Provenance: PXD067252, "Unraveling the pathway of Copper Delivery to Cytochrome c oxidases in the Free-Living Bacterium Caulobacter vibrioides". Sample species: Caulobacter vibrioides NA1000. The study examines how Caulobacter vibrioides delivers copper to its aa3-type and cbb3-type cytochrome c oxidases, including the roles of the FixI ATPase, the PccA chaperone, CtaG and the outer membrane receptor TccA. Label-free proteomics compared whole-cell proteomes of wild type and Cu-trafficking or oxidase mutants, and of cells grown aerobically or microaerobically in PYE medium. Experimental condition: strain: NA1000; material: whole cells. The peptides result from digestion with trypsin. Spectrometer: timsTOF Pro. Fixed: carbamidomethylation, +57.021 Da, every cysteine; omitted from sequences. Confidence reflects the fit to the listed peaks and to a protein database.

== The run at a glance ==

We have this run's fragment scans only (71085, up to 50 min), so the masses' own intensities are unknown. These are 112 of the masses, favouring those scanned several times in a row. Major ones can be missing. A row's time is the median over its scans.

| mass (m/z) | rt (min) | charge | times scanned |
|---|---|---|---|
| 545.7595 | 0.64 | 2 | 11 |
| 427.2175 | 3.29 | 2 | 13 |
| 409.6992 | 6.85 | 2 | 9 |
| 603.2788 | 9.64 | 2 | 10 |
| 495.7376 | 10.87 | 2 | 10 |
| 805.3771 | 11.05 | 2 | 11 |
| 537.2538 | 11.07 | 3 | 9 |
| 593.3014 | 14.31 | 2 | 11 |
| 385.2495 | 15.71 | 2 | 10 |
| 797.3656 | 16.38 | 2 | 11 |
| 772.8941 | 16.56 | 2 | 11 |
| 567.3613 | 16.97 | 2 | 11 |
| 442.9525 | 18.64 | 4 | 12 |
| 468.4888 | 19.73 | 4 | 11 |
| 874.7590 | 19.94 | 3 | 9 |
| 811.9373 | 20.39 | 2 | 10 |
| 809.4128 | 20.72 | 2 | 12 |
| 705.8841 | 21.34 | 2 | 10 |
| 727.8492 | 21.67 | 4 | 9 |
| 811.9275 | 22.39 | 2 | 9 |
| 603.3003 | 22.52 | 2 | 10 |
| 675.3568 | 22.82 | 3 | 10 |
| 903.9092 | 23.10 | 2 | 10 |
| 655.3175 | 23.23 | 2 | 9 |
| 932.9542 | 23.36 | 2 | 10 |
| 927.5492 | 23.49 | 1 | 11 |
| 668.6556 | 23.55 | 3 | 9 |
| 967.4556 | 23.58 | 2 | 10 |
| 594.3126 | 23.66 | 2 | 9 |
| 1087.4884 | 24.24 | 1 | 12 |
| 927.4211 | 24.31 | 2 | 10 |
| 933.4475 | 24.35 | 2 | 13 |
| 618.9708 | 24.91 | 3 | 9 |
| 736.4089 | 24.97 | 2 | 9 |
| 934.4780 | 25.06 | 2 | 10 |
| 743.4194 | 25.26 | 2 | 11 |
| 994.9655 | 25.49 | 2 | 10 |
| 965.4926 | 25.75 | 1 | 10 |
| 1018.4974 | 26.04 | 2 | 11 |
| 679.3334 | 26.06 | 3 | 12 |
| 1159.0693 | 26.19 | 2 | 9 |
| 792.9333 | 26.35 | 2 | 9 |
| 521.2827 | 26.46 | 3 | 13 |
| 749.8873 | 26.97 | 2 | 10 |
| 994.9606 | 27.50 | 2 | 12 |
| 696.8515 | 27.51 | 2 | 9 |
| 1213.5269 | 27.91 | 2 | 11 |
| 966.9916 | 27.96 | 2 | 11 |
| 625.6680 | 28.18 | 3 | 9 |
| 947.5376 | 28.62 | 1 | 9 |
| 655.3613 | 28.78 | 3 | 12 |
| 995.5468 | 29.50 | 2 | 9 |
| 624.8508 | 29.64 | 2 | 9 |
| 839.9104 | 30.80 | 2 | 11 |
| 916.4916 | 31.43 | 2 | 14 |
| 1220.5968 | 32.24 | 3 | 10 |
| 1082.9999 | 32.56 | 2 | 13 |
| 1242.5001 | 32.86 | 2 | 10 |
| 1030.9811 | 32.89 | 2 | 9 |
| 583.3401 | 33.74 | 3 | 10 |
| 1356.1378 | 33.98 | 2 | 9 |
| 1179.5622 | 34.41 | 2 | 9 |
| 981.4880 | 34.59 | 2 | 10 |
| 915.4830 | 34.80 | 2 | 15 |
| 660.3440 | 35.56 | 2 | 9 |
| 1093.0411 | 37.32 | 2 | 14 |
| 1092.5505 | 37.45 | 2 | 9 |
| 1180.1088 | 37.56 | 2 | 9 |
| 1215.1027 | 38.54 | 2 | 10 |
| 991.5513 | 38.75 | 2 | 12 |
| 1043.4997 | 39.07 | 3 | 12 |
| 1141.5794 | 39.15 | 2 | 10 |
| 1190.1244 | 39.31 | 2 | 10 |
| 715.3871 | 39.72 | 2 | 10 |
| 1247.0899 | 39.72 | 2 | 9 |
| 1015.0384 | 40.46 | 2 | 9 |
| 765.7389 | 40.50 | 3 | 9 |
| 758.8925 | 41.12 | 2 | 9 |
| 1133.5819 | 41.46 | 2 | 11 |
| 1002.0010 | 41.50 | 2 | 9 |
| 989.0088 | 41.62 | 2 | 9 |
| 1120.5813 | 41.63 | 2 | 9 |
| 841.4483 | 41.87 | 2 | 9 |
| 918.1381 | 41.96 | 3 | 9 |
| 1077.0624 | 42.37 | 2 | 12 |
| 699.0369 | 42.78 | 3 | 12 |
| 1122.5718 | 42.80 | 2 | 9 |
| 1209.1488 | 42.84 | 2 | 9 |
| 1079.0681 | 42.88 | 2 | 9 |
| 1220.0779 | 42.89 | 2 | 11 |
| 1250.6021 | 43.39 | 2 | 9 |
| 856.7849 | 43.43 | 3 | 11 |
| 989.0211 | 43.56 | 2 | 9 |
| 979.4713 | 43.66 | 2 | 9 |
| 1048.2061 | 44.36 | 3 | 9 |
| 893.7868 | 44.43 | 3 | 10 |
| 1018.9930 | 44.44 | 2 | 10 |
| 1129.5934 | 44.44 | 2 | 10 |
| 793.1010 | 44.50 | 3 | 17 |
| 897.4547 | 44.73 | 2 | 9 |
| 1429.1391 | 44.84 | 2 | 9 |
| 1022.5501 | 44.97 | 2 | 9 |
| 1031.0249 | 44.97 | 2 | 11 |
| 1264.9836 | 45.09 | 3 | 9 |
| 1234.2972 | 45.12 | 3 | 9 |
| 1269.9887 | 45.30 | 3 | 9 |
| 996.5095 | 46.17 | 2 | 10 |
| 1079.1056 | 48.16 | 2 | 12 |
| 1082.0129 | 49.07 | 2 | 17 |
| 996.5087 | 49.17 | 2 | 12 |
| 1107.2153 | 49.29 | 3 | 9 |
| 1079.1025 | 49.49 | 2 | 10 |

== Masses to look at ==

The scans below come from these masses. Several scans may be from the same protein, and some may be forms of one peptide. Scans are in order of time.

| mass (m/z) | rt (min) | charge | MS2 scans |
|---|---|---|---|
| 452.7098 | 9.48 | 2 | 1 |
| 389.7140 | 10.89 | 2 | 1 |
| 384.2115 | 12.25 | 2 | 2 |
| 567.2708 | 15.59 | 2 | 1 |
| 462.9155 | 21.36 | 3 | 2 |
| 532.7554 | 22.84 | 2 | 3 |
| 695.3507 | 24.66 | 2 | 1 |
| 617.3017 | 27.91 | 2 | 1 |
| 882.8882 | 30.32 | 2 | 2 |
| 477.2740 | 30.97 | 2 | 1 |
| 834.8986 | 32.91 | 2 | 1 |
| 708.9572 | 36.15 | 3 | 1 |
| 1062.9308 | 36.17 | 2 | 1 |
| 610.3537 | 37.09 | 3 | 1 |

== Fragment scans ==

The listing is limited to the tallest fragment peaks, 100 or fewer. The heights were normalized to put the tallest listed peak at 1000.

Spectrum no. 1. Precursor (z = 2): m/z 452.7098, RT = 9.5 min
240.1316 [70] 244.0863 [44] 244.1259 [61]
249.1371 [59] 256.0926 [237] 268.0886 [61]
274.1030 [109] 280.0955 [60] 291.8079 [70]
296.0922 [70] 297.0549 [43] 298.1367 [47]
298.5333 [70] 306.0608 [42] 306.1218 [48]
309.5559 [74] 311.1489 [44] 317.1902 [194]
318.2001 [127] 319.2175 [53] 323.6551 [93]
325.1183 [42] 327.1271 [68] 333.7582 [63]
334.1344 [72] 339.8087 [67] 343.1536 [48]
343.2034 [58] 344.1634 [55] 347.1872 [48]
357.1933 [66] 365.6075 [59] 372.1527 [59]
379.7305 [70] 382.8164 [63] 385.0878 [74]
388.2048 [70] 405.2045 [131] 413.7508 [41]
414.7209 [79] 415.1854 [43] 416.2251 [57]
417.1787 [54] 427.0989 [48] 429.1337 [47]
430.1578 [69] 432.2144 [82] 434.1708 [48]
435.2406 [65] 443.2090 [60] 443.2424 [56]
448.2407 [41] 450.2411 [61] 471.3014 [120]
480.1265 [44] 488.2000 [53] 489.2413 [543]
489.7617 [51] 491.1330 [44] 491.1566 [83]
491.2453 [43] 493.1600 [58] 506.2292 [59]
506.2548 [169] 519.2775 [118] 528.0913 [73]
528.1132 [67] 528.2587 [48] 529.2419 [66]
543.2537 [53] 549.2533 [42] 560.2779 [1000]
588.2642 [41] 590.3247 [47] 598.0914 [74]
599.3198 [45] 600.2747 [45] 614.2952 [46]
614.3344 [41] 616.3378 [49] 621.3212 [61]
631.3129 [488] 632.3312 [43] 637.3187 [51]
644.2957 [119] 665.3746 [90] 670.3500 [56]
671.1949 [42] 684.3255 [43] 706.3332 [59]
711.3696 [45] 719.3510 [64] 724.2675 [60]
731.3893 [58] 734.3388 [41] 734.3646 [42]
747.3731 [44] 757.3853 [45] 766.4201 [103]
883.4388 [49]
Peak labels:
y3+ 317.1902
y4+ 432.2144
y5+ 489.2413
y6+ 560.2779
y7+ 631.3129
b3+ 274.1030
y6-NH3+ 543.2537
y7-NH3+ 614.2952
b3-H2O+ 256.0926
b4-H2O+ 327.1271
Assignment: GDTAAGDAAR (confidence 99%)
Protein: Alpha-N-acetylglucosaminidase (CCNA_00574, A0A0H3C518)

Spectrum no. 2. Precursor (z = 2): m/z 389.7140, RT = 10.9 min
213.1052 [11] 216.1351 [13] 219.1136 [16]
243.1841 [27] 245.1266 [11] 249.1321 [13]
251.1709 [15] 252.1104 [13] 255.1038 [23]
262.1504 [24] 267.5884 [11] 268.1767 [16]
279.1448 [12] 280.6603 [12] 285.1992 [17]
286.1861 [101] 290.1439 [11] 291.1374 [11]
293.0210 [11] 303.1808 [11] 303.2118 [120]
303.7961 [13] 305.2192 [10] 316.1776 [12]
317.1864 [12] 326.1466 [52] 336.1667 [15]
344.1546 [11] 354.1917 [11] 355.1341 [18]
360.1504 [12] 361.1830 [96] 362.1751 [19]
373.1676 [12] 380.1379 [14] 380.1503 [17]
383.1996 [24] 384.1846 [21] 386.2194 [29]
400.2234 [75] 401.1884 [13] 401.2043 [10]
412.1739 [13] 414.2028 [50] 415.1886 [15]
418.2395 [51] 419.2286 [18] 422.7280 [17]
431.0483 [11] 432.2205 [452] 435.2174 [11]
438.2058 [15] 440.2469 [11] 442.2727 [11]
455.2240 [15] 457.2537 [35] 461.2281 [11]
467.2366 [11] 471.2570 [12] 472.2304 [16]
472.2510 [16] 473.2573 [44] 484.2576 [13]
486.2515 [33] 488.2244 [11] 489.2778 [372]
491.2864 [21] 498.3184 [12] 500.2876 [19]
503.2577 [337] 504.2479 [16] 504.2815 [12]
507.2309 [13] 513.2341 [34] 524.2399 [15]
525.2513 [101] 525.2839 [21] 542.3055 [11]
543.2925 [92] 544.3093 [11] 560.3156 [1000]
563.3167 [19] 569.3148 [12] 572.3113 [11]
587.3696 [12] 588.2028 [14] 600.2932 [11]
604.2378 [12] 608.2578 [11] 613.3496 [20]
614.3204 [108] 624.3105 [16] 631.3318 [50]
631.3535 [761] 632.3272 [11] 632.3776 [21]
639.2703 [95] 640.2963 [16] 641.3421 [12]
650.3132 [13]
Peak labels:
y2+ 303.2118
y3+ 418.2395
y4+ 489.2778
y5+ 560.3156
y5++ 280.6603
y6+ 631.3535
y6++ 316.1776
b2+ 219.1136
b4+ 361.1830
b6+ 632.3272
y2-NH3+ 286.1861
y3-H2O+ 400.2234
y4-NH3+ 472.2510
y5-H2O+ 542.3055
y5-NH3+ 543.2925
y6-H2O+ 613.3496
y6-NH3+ 614.3204
a3+ 262.1504
Assignment: FAAADRK (confidence 99%)
Protein: Methylenetetrahydrofolate--tRNA-(uracil-5-)-methyltransferase TrmFO (trmFO, Q9A566)

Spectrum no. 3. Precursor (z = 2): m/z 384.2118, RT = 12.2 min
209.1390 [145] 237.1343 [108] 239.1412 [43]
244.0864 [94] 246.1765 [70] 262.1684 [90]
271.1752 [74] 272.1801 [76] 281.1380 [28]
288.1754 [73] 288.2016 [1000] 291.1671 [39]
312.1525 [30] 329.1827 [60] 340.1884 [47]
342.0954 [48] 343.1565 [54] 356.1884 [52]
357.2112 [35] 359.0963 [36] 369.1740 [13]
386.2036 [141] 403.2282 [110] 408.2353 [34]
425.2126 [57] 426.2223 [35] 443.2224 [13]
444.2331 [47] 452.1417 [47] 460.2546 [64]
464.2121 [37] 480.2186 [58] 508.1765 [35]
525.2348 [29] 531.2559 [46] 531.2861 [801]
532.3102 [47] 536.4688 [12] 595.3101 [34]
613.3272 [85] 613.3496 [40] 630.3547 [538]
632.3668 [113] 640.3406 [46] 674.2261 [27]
Peak labels:
y2+ 288.2016
y3+ 403.2282
y4+ 460.2546
y5+ 531.2861
y6+ 630.3547
b2+ 237.1343
b5+ 480.2186
y2-NH3+ 271.1752
y3-NH3+ 386.2036
y4-NH3+ 443.2224
y6-NH3+ 613.3272
a2+ 209.1390
Assignment: HVAGDIR (confidence 99%)
Protein: histidine kinase (CCNA_00623, A0A0H3C466)

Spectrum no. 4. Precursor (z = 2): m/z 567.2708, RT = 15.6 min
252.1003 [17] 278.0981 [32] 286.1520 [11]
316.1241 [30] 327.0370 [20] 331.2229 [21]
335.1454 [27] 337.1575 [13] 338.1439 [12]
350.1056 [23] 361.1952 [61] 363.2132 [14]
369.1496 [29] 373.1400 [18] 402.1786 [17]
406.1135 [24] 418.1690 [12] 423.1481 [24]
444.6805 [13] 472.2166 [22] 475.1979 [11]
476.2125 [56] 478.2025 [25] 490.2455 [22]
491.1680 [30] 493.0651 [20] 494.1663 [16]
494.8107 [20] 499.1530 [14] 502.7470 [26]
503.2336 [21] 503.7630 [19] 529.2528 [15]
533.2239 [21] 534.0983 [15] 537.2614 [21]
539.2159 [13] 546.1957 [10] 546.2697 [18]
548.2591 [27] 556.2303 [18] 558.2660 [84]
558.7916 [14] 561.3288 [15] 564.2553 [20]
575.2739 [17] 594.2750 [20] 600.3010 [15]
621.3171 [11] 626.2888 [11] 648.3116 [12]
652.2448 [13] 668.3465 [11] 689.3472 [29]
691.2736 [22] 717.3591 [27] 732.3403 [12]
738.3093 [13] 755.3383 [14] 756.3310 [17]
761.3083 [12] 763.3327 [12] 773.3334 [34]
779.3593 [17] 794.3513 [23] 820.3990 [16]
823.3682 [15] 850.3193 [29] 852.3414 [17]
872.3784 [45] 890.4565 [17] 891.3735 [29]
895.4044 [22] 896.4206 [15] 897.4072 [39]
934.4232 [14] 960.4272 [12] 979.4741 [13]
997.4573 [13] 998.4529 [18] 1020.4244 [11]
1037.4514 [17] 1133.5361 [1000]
Peak labels:
y2+ 361.1952
y3+ 490.2455
y5+ 648.3116
y8++ 502.7470
b2+ 286.1520
b7+ 773.3334
b6-H2O+ 626.2888
b7-H2O+ 755.3383
b7-NH3+ 756.3310
precursor-H2O++ 558.2660
precursor+ 1133.5361
Assignment: ERAEASEWR (confidence 90%)
Protein: histidine kinase (CCNA_00623, A0A0H3C466)

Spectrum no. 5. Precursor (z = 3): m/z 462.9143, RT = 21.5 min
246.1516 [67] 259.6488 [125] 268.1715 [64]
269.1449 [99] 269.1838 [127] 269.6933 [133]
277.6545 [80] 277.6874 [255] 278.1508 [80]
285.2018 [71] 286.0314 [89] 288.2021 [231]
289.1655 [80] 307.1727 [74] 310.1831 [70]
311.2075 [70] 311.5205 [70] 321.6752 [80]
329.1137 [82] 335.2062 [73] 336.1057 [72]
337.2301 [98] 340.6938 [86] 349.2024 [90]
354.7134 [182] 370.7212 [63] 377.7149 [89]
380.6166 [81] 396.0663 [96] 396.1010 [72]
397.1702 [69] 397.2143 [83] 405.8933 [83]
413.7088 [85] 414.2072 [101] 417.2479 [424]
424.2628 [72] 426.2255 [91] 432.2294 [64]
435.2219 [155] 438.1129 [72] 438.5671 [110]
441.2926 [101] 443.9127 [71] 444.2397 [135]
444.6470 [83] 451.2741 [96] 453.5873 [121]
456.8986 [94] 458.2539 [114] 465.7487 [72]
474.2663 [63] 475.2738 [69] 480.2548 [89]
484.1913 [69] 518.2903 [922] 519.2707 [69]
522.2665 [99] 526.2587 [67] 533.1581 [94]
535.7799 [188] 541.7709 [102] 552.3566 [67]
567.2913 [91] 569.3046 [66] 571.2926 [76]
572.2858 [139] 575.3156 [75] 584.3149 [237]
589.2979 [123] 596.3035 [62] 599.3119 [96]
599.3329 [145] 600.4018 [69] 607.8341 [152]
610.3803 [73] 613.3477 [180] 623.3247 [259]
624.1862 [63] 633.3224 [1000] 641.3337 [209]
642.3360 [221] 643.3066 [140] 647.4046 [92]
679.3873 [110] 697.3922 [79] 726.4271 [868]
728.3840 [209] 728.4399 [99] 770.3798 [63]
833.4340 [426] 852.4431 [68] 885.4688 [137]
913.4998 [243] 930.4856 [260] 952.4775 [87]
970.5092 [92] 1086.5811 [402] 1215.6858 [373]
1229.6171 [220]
Peak labels:
y2+ 288.2021
y3+ 417.2479
y4+ 518.2903
y4++ 259.6488
y5+ 633.3224
y7+ 833.4340
y8+ 930.4856
y8++ 465.7487
y9+ 1086.5811
y10++ 607.8341
b5++ 277.6545
b6+ 641.3337
b7++ 377.7149
b8++ 435.2219
b9+ 970.5092
y6-H2O+ 728.3840
y10-NH3++ 599.3329
b5-NH3++ 269.1449
b6-H2O+ 623.3247
b8-H2O++ 426.2255
b9-H2O+ 952.4775
Assignment: GDKRPSLDTELR (confidence 99%)
Protein: histidine kinase (CCNA_00623, A0A0H3C466)

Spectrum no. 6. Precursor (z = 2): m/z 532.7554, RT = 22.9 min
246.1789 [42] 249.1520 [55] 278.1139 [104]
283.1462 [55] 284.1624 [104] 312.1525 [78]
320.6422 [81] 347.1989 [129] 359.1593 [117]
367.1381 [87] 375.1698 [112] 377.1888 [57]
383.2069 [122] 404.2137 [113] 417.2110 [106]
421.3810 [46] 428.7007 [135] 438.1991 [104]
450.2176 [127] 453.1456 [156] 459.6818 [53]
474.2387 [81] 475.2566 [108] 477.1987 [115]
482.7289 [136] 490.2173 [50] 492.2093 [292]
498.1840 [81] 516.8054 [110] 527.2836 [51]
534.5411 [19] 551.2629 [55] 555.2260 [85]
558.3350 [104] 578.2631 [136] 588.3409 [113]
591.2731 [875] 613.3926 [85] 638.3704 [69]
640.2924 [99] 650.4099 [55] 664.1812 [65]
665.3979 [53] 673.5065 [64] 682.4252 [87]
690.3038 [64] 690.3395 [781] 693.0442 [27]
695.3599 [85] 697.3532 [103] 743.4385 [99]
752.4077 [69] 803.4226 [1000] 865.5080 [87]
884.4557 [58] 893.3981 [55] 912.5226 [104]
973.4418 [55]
Peak labels:
y4+ 492.2093
y5+ 591.2731
y6+ 690.3395
y7+ 803.4226
b3+ 375.1698
b4+ 474.2387
Assignment: TCLVVDDSR (confidence 99%)
Protein: Chemotaxis receiver domain protein CheYIV (CCNA_03585, A0A0H3CFC3)

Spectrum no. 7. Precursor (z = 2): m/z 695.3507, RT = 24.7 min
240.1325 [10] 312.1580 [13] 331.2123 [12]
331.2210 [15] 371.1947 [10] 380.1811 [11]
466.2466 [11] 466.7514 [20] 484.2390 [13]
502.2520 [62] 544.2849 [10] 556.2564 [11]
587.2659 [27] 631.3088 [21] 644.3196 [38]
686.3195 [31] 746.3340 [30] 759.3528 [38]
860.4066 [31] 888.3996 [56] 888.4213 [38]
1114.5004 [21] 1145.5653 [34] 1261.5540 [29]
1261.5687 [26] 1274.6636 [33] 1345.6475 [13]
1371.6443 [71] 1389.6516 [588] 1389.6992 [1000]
Peak labels:
y2+ 331.2210
y7++ 466.2466
y10+ 1274.6636
b5+ 587.2659
y4-NH3+ 544.2849
b3-H2O+ 312.1580
precursor+ 1389.6992
Assignment: DITEQIETERR (confidence 90%)
Protein: histidine kinase (CCNA_00623, A0A0H3C466)

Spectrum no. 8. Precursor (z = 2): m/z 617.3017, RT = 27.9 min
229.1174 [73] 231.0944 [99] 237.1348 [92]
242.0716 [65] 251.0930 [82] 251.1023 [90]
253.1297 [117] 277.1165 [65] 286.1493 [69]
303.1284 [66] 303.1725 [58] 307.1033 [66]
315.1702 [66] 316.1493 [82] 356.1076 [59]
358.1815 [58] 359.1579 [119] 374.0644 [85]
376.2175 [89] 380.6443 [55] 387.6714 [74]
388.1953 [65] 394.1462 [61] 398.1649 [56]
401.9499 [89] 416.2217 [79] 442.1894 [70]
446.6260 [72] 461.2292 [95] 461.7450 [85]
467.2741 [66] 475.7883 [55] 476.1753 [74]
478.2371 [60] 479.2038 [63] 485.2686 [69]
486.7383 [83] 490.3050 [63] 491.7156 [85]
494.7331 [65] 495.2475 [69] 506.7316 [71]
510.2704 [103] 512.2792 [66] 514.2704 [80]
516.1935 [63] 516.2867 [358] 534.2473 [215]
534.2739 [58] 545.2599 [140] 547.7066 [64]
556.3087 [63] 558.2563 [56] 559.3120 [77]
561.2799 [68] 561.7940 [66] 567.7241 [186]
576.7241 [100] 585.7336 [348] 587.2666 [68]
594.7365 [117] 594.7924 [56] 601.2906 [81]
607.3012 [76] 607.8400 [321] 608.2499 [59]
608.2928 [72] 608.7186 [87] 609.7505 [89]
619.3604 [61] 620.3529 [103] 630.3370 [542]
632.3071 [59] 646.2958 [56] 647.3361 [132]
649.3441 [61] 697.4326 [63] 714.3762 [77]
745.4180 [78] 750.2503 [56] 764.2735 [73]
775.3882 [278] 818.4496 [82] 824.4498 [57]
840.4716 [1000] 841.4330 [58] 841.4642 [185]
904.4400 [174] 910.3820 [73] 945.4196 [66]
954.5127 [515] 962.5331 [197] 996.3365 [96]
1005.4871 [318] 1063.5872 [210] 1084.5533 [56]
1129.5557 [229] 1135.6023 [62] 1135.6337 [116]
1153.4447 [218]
Peak labels:
y4+ 534.2473
y5+ 647.3361
y6+ 775.3882
y6++ 388.1953
y7+ 904.4400
y8+ 1005.4871
b2+ 229.1174
b5+ 587.2666
y2-H2O+ 286.1493
y5-H2O++ 315.1702
y8-NH3++ 494.7331
precursor-H2O++ 608.2928
Assignment: DITEQIETER (confidence 90%)
Protein: histidine kinase (CCNA_00623, A0A0H3C466)

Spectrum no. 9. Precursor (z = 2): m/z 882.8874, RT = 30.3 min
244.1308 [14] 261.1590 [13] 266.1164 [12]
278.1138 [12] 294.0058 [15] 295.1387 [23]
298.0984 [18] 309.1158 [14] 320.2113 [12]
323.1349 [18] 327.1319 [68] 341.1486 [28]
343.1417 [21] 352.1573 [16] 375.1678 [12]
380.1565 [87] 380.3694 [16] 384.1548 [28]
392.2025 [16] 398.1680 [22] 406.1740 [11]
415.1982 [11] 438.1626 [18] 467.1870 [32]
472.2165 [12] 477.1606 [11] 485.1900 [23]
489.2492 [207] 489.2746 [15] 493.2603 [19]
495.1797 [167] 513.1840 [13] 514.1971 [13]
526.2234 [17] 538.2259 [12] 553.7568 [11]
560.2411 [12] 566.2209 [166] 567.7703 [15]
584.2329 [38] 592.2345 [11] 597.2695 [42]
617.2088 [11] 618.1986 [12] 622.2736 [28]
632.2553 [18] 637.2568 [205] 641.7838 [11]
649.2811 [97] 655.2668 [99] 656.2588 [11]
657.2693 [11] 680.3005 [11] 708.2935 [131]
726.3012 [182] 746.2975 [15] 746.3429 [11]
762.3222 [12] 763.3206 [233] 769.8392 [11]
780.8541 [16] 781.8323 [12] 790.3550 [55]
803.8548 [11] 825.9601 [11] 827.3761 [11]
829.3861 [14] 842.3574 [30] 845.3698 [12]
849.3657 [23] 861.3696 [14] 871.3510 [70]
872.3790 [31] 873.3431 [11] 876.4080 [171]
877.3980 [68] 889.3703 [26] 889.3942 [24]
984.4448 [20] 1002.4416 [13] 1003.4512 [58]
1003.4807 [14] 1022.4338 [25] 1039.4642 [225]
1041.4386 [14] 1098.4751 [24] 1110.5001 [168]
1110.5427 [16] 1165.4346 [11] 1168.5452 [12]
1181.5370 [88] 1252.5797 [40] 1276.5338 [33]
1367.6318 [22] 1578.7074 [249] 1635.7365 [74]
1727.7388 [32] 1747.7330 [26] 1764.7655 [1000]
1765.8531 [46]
Peak labels:
y2+ 261.1590
y3+ 392.2025
y4+ 489.2492
y5+ 649.2811
y6+ 763.3206
y7+ 876.4080
y8+ 1039.4642
y9+ 1110.5001
y10+ 1181.5370
y11+ 1252.5797
y12+ 1367.6318
y15+ 1578.7074
y16+ 1635.7365
b4+ 341.1486
b5+ 398.1680
b6+ 513.1840
b7+ 584.2329
b8+ 655.2668
b9+ 726.3012
b10+ 889.3703
b11+ 1002.4416
b13+ 1276.5338
y2-NH3+ 244.1308
y3-NH3+ 375.1678
y4-NH3+ 472.2165
y5-NH3+ 632.2553
y6-NH3+ 746.2975
y8-NH3+ 1022.4338
y15-H2O++ 780.8541
b3-H2O+ 266.1164
b4-H2O+ 323.1349
b5-H2O+ 380.1565
b6-H2O+ 495.1797
b7-H2O+ 566.2209
b8-H2O+ 637.2568
b9-H2O+ 708.2935
b10-H2O+ 871.3510
b11-H2O+ 984.4448
b12-H2O+ 1098.4751
a10+ 861.3696
precursor+ 1764.7655
internal-PGGD 327.1319
internal-PMN 343.1417
Assignment: EGPGGDAAAYINCPMNK (confidence 99%)
Protein: Methylenetetrahydrofolate--tRNA-(uracil-5-)-methyltransferase TrmFO (trmFO, Q9A566)

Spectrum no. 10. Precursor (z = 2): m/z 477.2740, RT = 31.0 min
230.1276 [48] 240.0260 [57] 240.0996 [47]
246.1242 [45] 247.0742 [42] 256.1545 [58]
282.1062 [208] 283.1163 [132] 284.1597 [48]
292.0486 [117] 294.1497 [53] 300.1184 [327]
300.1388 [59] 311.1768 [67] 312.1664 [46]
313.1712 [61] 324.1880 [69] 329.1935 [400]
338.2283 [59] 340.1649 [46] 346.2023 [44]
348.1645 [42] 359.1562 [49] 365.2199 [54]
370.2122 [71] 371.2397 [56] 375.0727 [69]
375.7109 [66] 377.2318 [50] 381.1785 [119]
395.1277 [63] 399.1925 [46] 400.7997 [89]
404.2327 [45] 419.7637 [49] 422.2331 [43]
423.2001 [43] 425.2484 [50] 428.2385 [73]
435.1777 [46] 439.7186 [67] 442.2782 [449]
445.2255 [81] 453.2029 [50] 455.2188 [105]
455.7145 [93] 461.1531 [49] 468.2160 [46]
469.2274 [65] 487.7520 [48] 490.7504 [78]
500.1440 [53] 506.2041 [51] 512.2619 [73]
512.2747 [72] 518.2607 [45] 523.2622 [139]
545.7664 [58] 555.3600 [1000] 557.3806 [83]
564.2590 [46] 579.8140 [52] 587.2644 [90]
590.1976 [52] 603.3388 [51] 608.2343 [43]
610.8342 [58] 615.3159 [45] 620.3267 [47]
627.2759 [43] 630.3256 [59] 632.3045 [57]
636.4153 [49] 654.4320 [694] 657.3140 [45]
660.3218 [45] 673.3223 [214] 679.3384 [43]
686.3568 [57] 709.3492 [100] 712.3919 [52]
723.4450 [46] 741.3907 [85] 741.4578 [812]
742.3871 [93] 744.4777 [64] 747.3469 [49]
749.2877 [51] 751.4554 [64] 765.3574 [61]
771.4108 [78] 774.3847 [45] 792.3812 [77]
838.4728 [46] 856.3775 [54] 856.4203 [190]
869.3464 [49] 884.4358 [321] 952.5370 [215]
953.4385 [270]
Peak labels:
y3+ 329.1935
y4+ 442.2782
y5+ 555.3600
y6+ 654.4320
y7+ 741.4578
y7++ 371.2397
y8++ 419.7637
b3+ 300.1184
b4+ 399.1925
b5+ 512.2747
y3-NH3+ 312.1664
y4-NH3+ 425.2484
y7-H2O+ 723.4450
b3-H2O+ 282.1062
b4-H2O+ 381.1785
internal-PSV 284.1597
Assignment: DPSVILGPR (confidence 99%)
Protein: Uncharacterized protein (CCNA_03724, A0A0H3CFR8)

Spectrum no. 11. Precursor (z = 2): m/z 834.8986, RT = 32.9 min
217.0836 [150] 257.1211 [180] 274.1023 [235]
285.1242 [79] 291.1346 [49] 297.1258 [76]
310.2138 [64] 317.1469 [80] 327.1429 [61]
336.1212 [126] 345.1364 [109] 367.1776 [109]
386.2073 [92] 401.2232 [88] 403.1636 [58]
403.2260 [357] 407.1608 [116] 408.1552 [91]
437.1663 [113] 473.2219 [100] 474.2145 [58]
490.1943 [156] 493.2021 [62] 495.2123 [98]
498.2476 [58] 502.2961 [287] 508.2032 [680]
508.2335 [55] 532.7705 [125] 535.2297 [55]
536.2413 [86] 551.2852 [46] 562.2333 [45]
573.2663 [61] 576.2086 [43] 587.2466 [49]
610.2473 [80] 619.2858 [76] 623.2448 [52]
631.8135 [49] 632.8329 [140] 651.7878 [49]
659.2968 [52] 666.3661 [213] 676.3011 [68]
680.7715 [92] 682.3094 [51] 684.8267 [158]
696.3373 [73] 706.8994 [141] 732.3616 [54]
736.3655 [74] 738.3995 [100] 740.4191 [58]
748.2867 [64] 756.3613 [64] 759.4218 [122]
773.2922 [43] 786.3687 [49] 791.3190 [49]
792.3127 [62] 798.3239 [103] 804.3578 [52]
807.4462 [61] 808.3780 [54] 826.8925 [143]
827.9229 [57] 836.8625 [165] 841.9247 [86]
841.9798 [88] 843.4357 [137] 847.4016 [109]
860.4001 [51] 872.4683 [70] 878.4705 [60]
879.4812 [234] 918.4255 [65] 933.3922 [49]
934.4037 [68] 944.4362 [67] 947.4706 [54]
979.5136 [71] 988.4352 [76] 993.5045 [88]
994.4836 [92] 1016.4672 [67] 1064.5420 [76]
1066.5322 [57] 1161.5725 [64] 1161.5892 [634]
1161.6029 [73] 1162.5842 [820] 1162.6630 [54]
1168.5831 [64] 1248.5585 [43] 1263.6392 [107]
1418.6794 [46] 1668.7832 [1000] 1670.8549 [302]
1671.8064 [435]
Peak labels:
y4+ 403.2260
y5+ 502.2961
y8+ 807.4462
y9+ 878.4705
y10+ 993.5045
y11+ 1064.5420
y11++ 532.7705
y12+ 1161.5892
y13++ 631.8135
b4+ 407.1608
b5+ 508.2032
b7+ 676.3011
b8+ 791.3190
b10+ 933.3922
y4-NH3+ 386.2073
b5-H2O+ 490.1943
b6-H2O+ 587.2466
b13-H2O+ 1248.5585
precursor+ 1668.7832
internal-GDT 274.1023
internal-YGD 336.1212
internal-YGDT 437.1663
y12+ isotope 1162.5842
Assignment: AYGDTPADAAAYVANAK (confidence 99%)
Protein: Alpha-N-acetylglucosaminidase (CCNA_00574, A0A0H3C518)

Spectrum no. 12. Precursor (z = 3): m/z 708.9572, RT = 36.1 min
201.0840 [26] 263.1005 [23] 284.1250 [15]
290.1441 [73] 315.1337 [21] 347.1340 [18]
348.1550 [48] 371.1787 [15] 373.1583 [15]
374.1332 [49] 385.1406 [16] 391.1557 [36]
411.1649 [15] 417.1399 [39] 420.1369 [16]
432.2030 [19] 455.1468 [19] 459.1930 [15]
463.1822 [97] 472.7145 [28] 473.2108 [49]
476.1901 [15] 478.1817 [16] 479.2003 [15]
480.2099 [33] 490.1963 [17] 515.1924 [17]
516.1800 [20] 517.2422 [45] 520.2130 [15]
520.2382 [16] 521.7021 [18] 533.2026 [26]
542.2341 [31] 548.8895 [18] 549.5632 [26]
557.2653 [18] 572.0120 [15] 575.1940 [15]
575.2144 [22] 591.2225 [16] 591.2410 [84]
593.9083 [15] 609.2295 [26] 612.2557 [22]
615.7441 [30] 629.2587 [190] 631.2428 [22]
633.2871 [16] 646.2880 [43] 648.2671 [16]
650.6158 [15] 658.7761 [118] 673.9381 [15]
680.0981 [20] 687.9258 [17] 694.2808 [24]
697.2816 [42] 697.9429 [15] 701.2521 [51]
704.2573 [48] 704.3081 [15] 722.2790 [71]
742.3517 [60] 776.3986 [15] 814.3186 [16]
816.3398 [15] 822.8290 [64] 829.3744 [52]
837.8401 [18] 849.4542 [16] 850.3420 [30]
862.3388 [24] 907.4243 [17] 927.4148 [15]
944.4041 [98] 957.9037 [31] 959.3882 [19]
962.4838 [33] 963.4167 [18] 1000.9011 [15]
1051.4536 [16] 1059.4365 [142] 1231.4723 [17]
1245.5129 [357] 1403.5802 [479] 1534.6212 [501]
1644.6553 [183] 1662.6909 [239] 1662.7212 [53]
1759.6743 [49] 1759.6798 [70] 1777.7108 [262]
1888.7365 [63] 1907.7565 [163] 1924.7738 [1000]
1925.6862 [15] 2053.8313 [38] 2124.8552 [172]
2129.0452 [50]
Peak labels:
y2+ 290.1441
y4+ 542.2341
y5+ 629.2587
y5++ 315.1337
y6+ 742.3517
y7+ 829.3744
y8+ 944.4041
y8++ 472.7145
y9+ 1059.4365
y10+ 1245.5129
y11++ 658.7761
y12+ 1403.5802
y13+ 1534.6212
y14+ 1662.6909
y15+ 1777.7108
y16+ 1924.7738
y17+ 2053.8313
b2+ 201.0840
b3+ 348.1550
b4+ 463.1822
b5+ 591.2410
b6+ 722.2790
y9-NH3++ 521.7021
y14-H2O+ 1644.6553
y14-H2O++ 822.8290
y15-H2O+ 1759.6798
y16-NH3+ 1907.7565
b6-H2O+ 704.2573
b8-H2O+ 862.3388
a6+ 694.2808
precursor+ 2124.8552
internal-FD 263.1005
internal-WDD 417.1399
Assignment: AEFDQMSAWDDSLSHDDR (confidence 99%)
Protein: Alkanesulfonate monooxygenase (CCNA_01227, A0A0H3C8Y1)

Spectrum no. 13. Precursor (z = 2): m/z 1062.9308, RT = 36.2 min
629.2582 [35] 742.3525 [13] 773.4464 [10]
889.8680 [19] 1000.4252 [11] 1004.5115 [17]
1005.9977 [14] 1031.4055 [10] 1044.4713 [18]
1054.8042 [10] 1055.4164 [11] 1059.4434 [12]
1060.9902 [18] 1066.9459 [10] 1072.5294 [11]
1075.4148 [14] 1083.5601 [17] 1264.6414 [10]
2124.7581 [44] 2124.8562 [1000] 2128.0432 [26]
The same neutral mass as scan 12, at another charge and at about the same time. The peaks in common include scan 12's y5+, y6+ and y9+.
Peak labels:
y5+ 629.2582
y6+ 742.3525
y9+ 1059.4434
precursor+ 2124.8562
Assignment: AEFDQMSAWDDSLSHDDR (confidence 60%)
Protein: Alkanesulfonate monooxygenase (CCNA_01227, A0A0H3C8Y1), if the peptide is right

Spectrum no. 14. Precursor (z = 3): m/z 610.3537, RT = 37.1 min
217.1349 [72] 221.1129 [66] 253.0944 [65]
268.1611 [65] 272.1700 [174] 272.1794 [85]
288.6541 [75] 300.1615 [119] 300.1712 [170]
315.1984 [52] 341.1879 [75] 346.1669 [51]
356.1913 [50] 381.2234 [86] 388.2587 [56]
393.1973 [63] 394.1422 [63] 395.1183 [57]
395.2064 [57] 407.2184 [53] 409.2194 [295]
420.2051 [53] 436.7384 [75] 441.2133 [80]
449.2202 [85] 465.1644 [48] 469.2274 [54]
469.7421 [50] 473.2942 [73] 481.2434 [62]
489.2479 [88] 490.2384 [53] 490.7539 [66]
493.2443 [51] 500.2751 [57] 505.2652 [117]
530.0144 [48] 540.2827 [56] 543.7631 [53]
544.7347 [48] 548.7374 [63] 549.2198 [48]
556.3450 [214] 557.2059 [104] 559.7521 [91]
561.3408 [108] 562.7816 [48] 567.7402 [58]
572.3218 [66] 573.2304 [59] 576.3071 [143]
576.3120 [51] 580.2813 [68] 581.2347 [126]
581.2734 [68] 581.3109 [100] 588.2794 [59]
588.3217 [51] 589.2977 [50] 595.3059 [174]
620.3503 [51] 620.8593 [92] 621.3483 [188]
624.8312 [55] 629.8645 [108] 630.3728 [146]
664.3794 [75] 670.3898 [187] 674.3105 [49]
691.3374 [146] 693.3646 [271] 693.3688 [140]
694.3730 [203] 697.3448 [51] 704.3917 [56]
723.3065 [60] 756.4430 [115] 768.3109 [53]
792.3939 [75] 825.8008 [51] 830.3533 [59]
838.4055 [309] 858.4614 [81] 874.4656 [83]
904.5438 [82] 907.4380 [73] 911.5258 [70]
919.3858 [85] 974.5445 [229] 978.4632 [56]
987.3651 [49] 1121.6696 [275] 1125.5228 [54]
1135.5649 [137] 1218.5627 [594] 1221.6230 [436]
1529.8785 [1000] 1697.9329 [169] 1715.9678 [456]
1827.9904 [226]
Peak labels:
y4+ 388.2587
y6+ 556.3450
y7+ 670.3898
y9+ 911.5258
y11+ 1121.6696
y11++ 561.3408
y12++ 629.8645
y15+ 1529.8785
y16+ 1715.9678
b2+ 300.1712
y12-NH3++ 621.3483
y15-H2O++ 756.4430
y16-H2O+ 1697.9329
a2+ 272.1794
internal-LQN 356.1913
internal-ATVH 409.2194
Assignment: IWATVHPLLQNPAVAAK (confidence 99%)
Protein: Alkanesulfonate monooxygenase (CCNA_01227, A0A0H3C8Y1)

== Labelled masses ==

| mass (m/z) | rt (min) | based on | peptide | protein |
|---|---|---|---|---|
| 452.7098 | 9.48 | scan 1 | GDTAAGDAAR | Alpha-N-acetylglucosaminidase (A0A0H3C518) |
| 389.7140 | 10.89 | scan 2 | FAAADRK | trmFO |
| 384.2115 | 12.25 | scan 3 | HVAGDIR | histidine kinase (A0A0H3C466) |
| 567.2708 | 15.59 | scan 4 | ERAEASEWR | histidine kinase (A0A0H3C466) |
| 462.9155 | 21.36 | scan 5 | GDKRPSLDTELR | histidine kinase (A0A0H3C466) |
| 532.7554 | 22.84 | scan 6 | TCLVVDDSR | Chemotaxis receiver domain protein CheYIV (A0A0H3CFC3) |
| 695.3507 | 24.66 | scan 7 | DITEQIETERR | histidine kinase (A0A0H3C466) |
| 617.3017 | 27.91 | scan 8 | DITEQIETER | histidine kinase (A0A0H3C466) |
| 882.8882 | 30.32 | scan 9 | EGPGGDAAAYINCPMNK | trmFO |
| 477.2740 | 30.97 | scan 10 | DPSVILGPR | Uncharacterized protein (A0A0H3CFR8) |
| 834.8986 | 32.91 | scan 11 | AYGDTPADAAAYVANAK | Alpha-N-acetylglucosaminidase (A0A0H3C518) |
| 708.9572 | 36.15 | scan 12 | AEFDQMSAWDDSLSHDDR | Alkanesulfonate monooxygenase (A0A0H3C8Y1) |
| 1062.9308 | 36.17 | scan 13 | AEFDQMSAWDDSLSHDDR (uncertain) | Alkanesulfonate monooxygenase (A0A0H3C8Y1), if the peptide is right |
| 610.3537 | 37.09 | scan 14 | IWATVHPLLQNPAVAAK | Alkanesulfonate monooxygenase (A0A0H3C8Y1) |

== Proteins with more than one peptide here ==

- Scans 1 and 11: 2 peptides of Alpha-N-acetylglucosaminidase (CCNA_00574, A0A0H3C518). These scans cover residues 618-627 and 657-673 of its 770 residues.
- Scans 2 and 9: 2 peptides of Methylenetetrahydrofolate--tRNA-(uracil-5-)-methyltransferase TrmFO (trmFO, Q9A566). These scans cover residues 203-219 and 383-389 of its 474 residues.
- Scans 3, 4, 5, 7 and 8: 5 peptides of histidine kinase (CCNA_00623, A0A0H3C466). These scans cover residues 172-178, 203-213, 226-234 and 301-312 of its 735 residues.
- Scans 12 and 14: 2 peptides of Alkanesulfonate monooxygenase (CCNA_01227, A0A0H3C8Y1). These scans cover residues 92-108 and 132-149 of its 355 residues. Scan 13 may belong here too.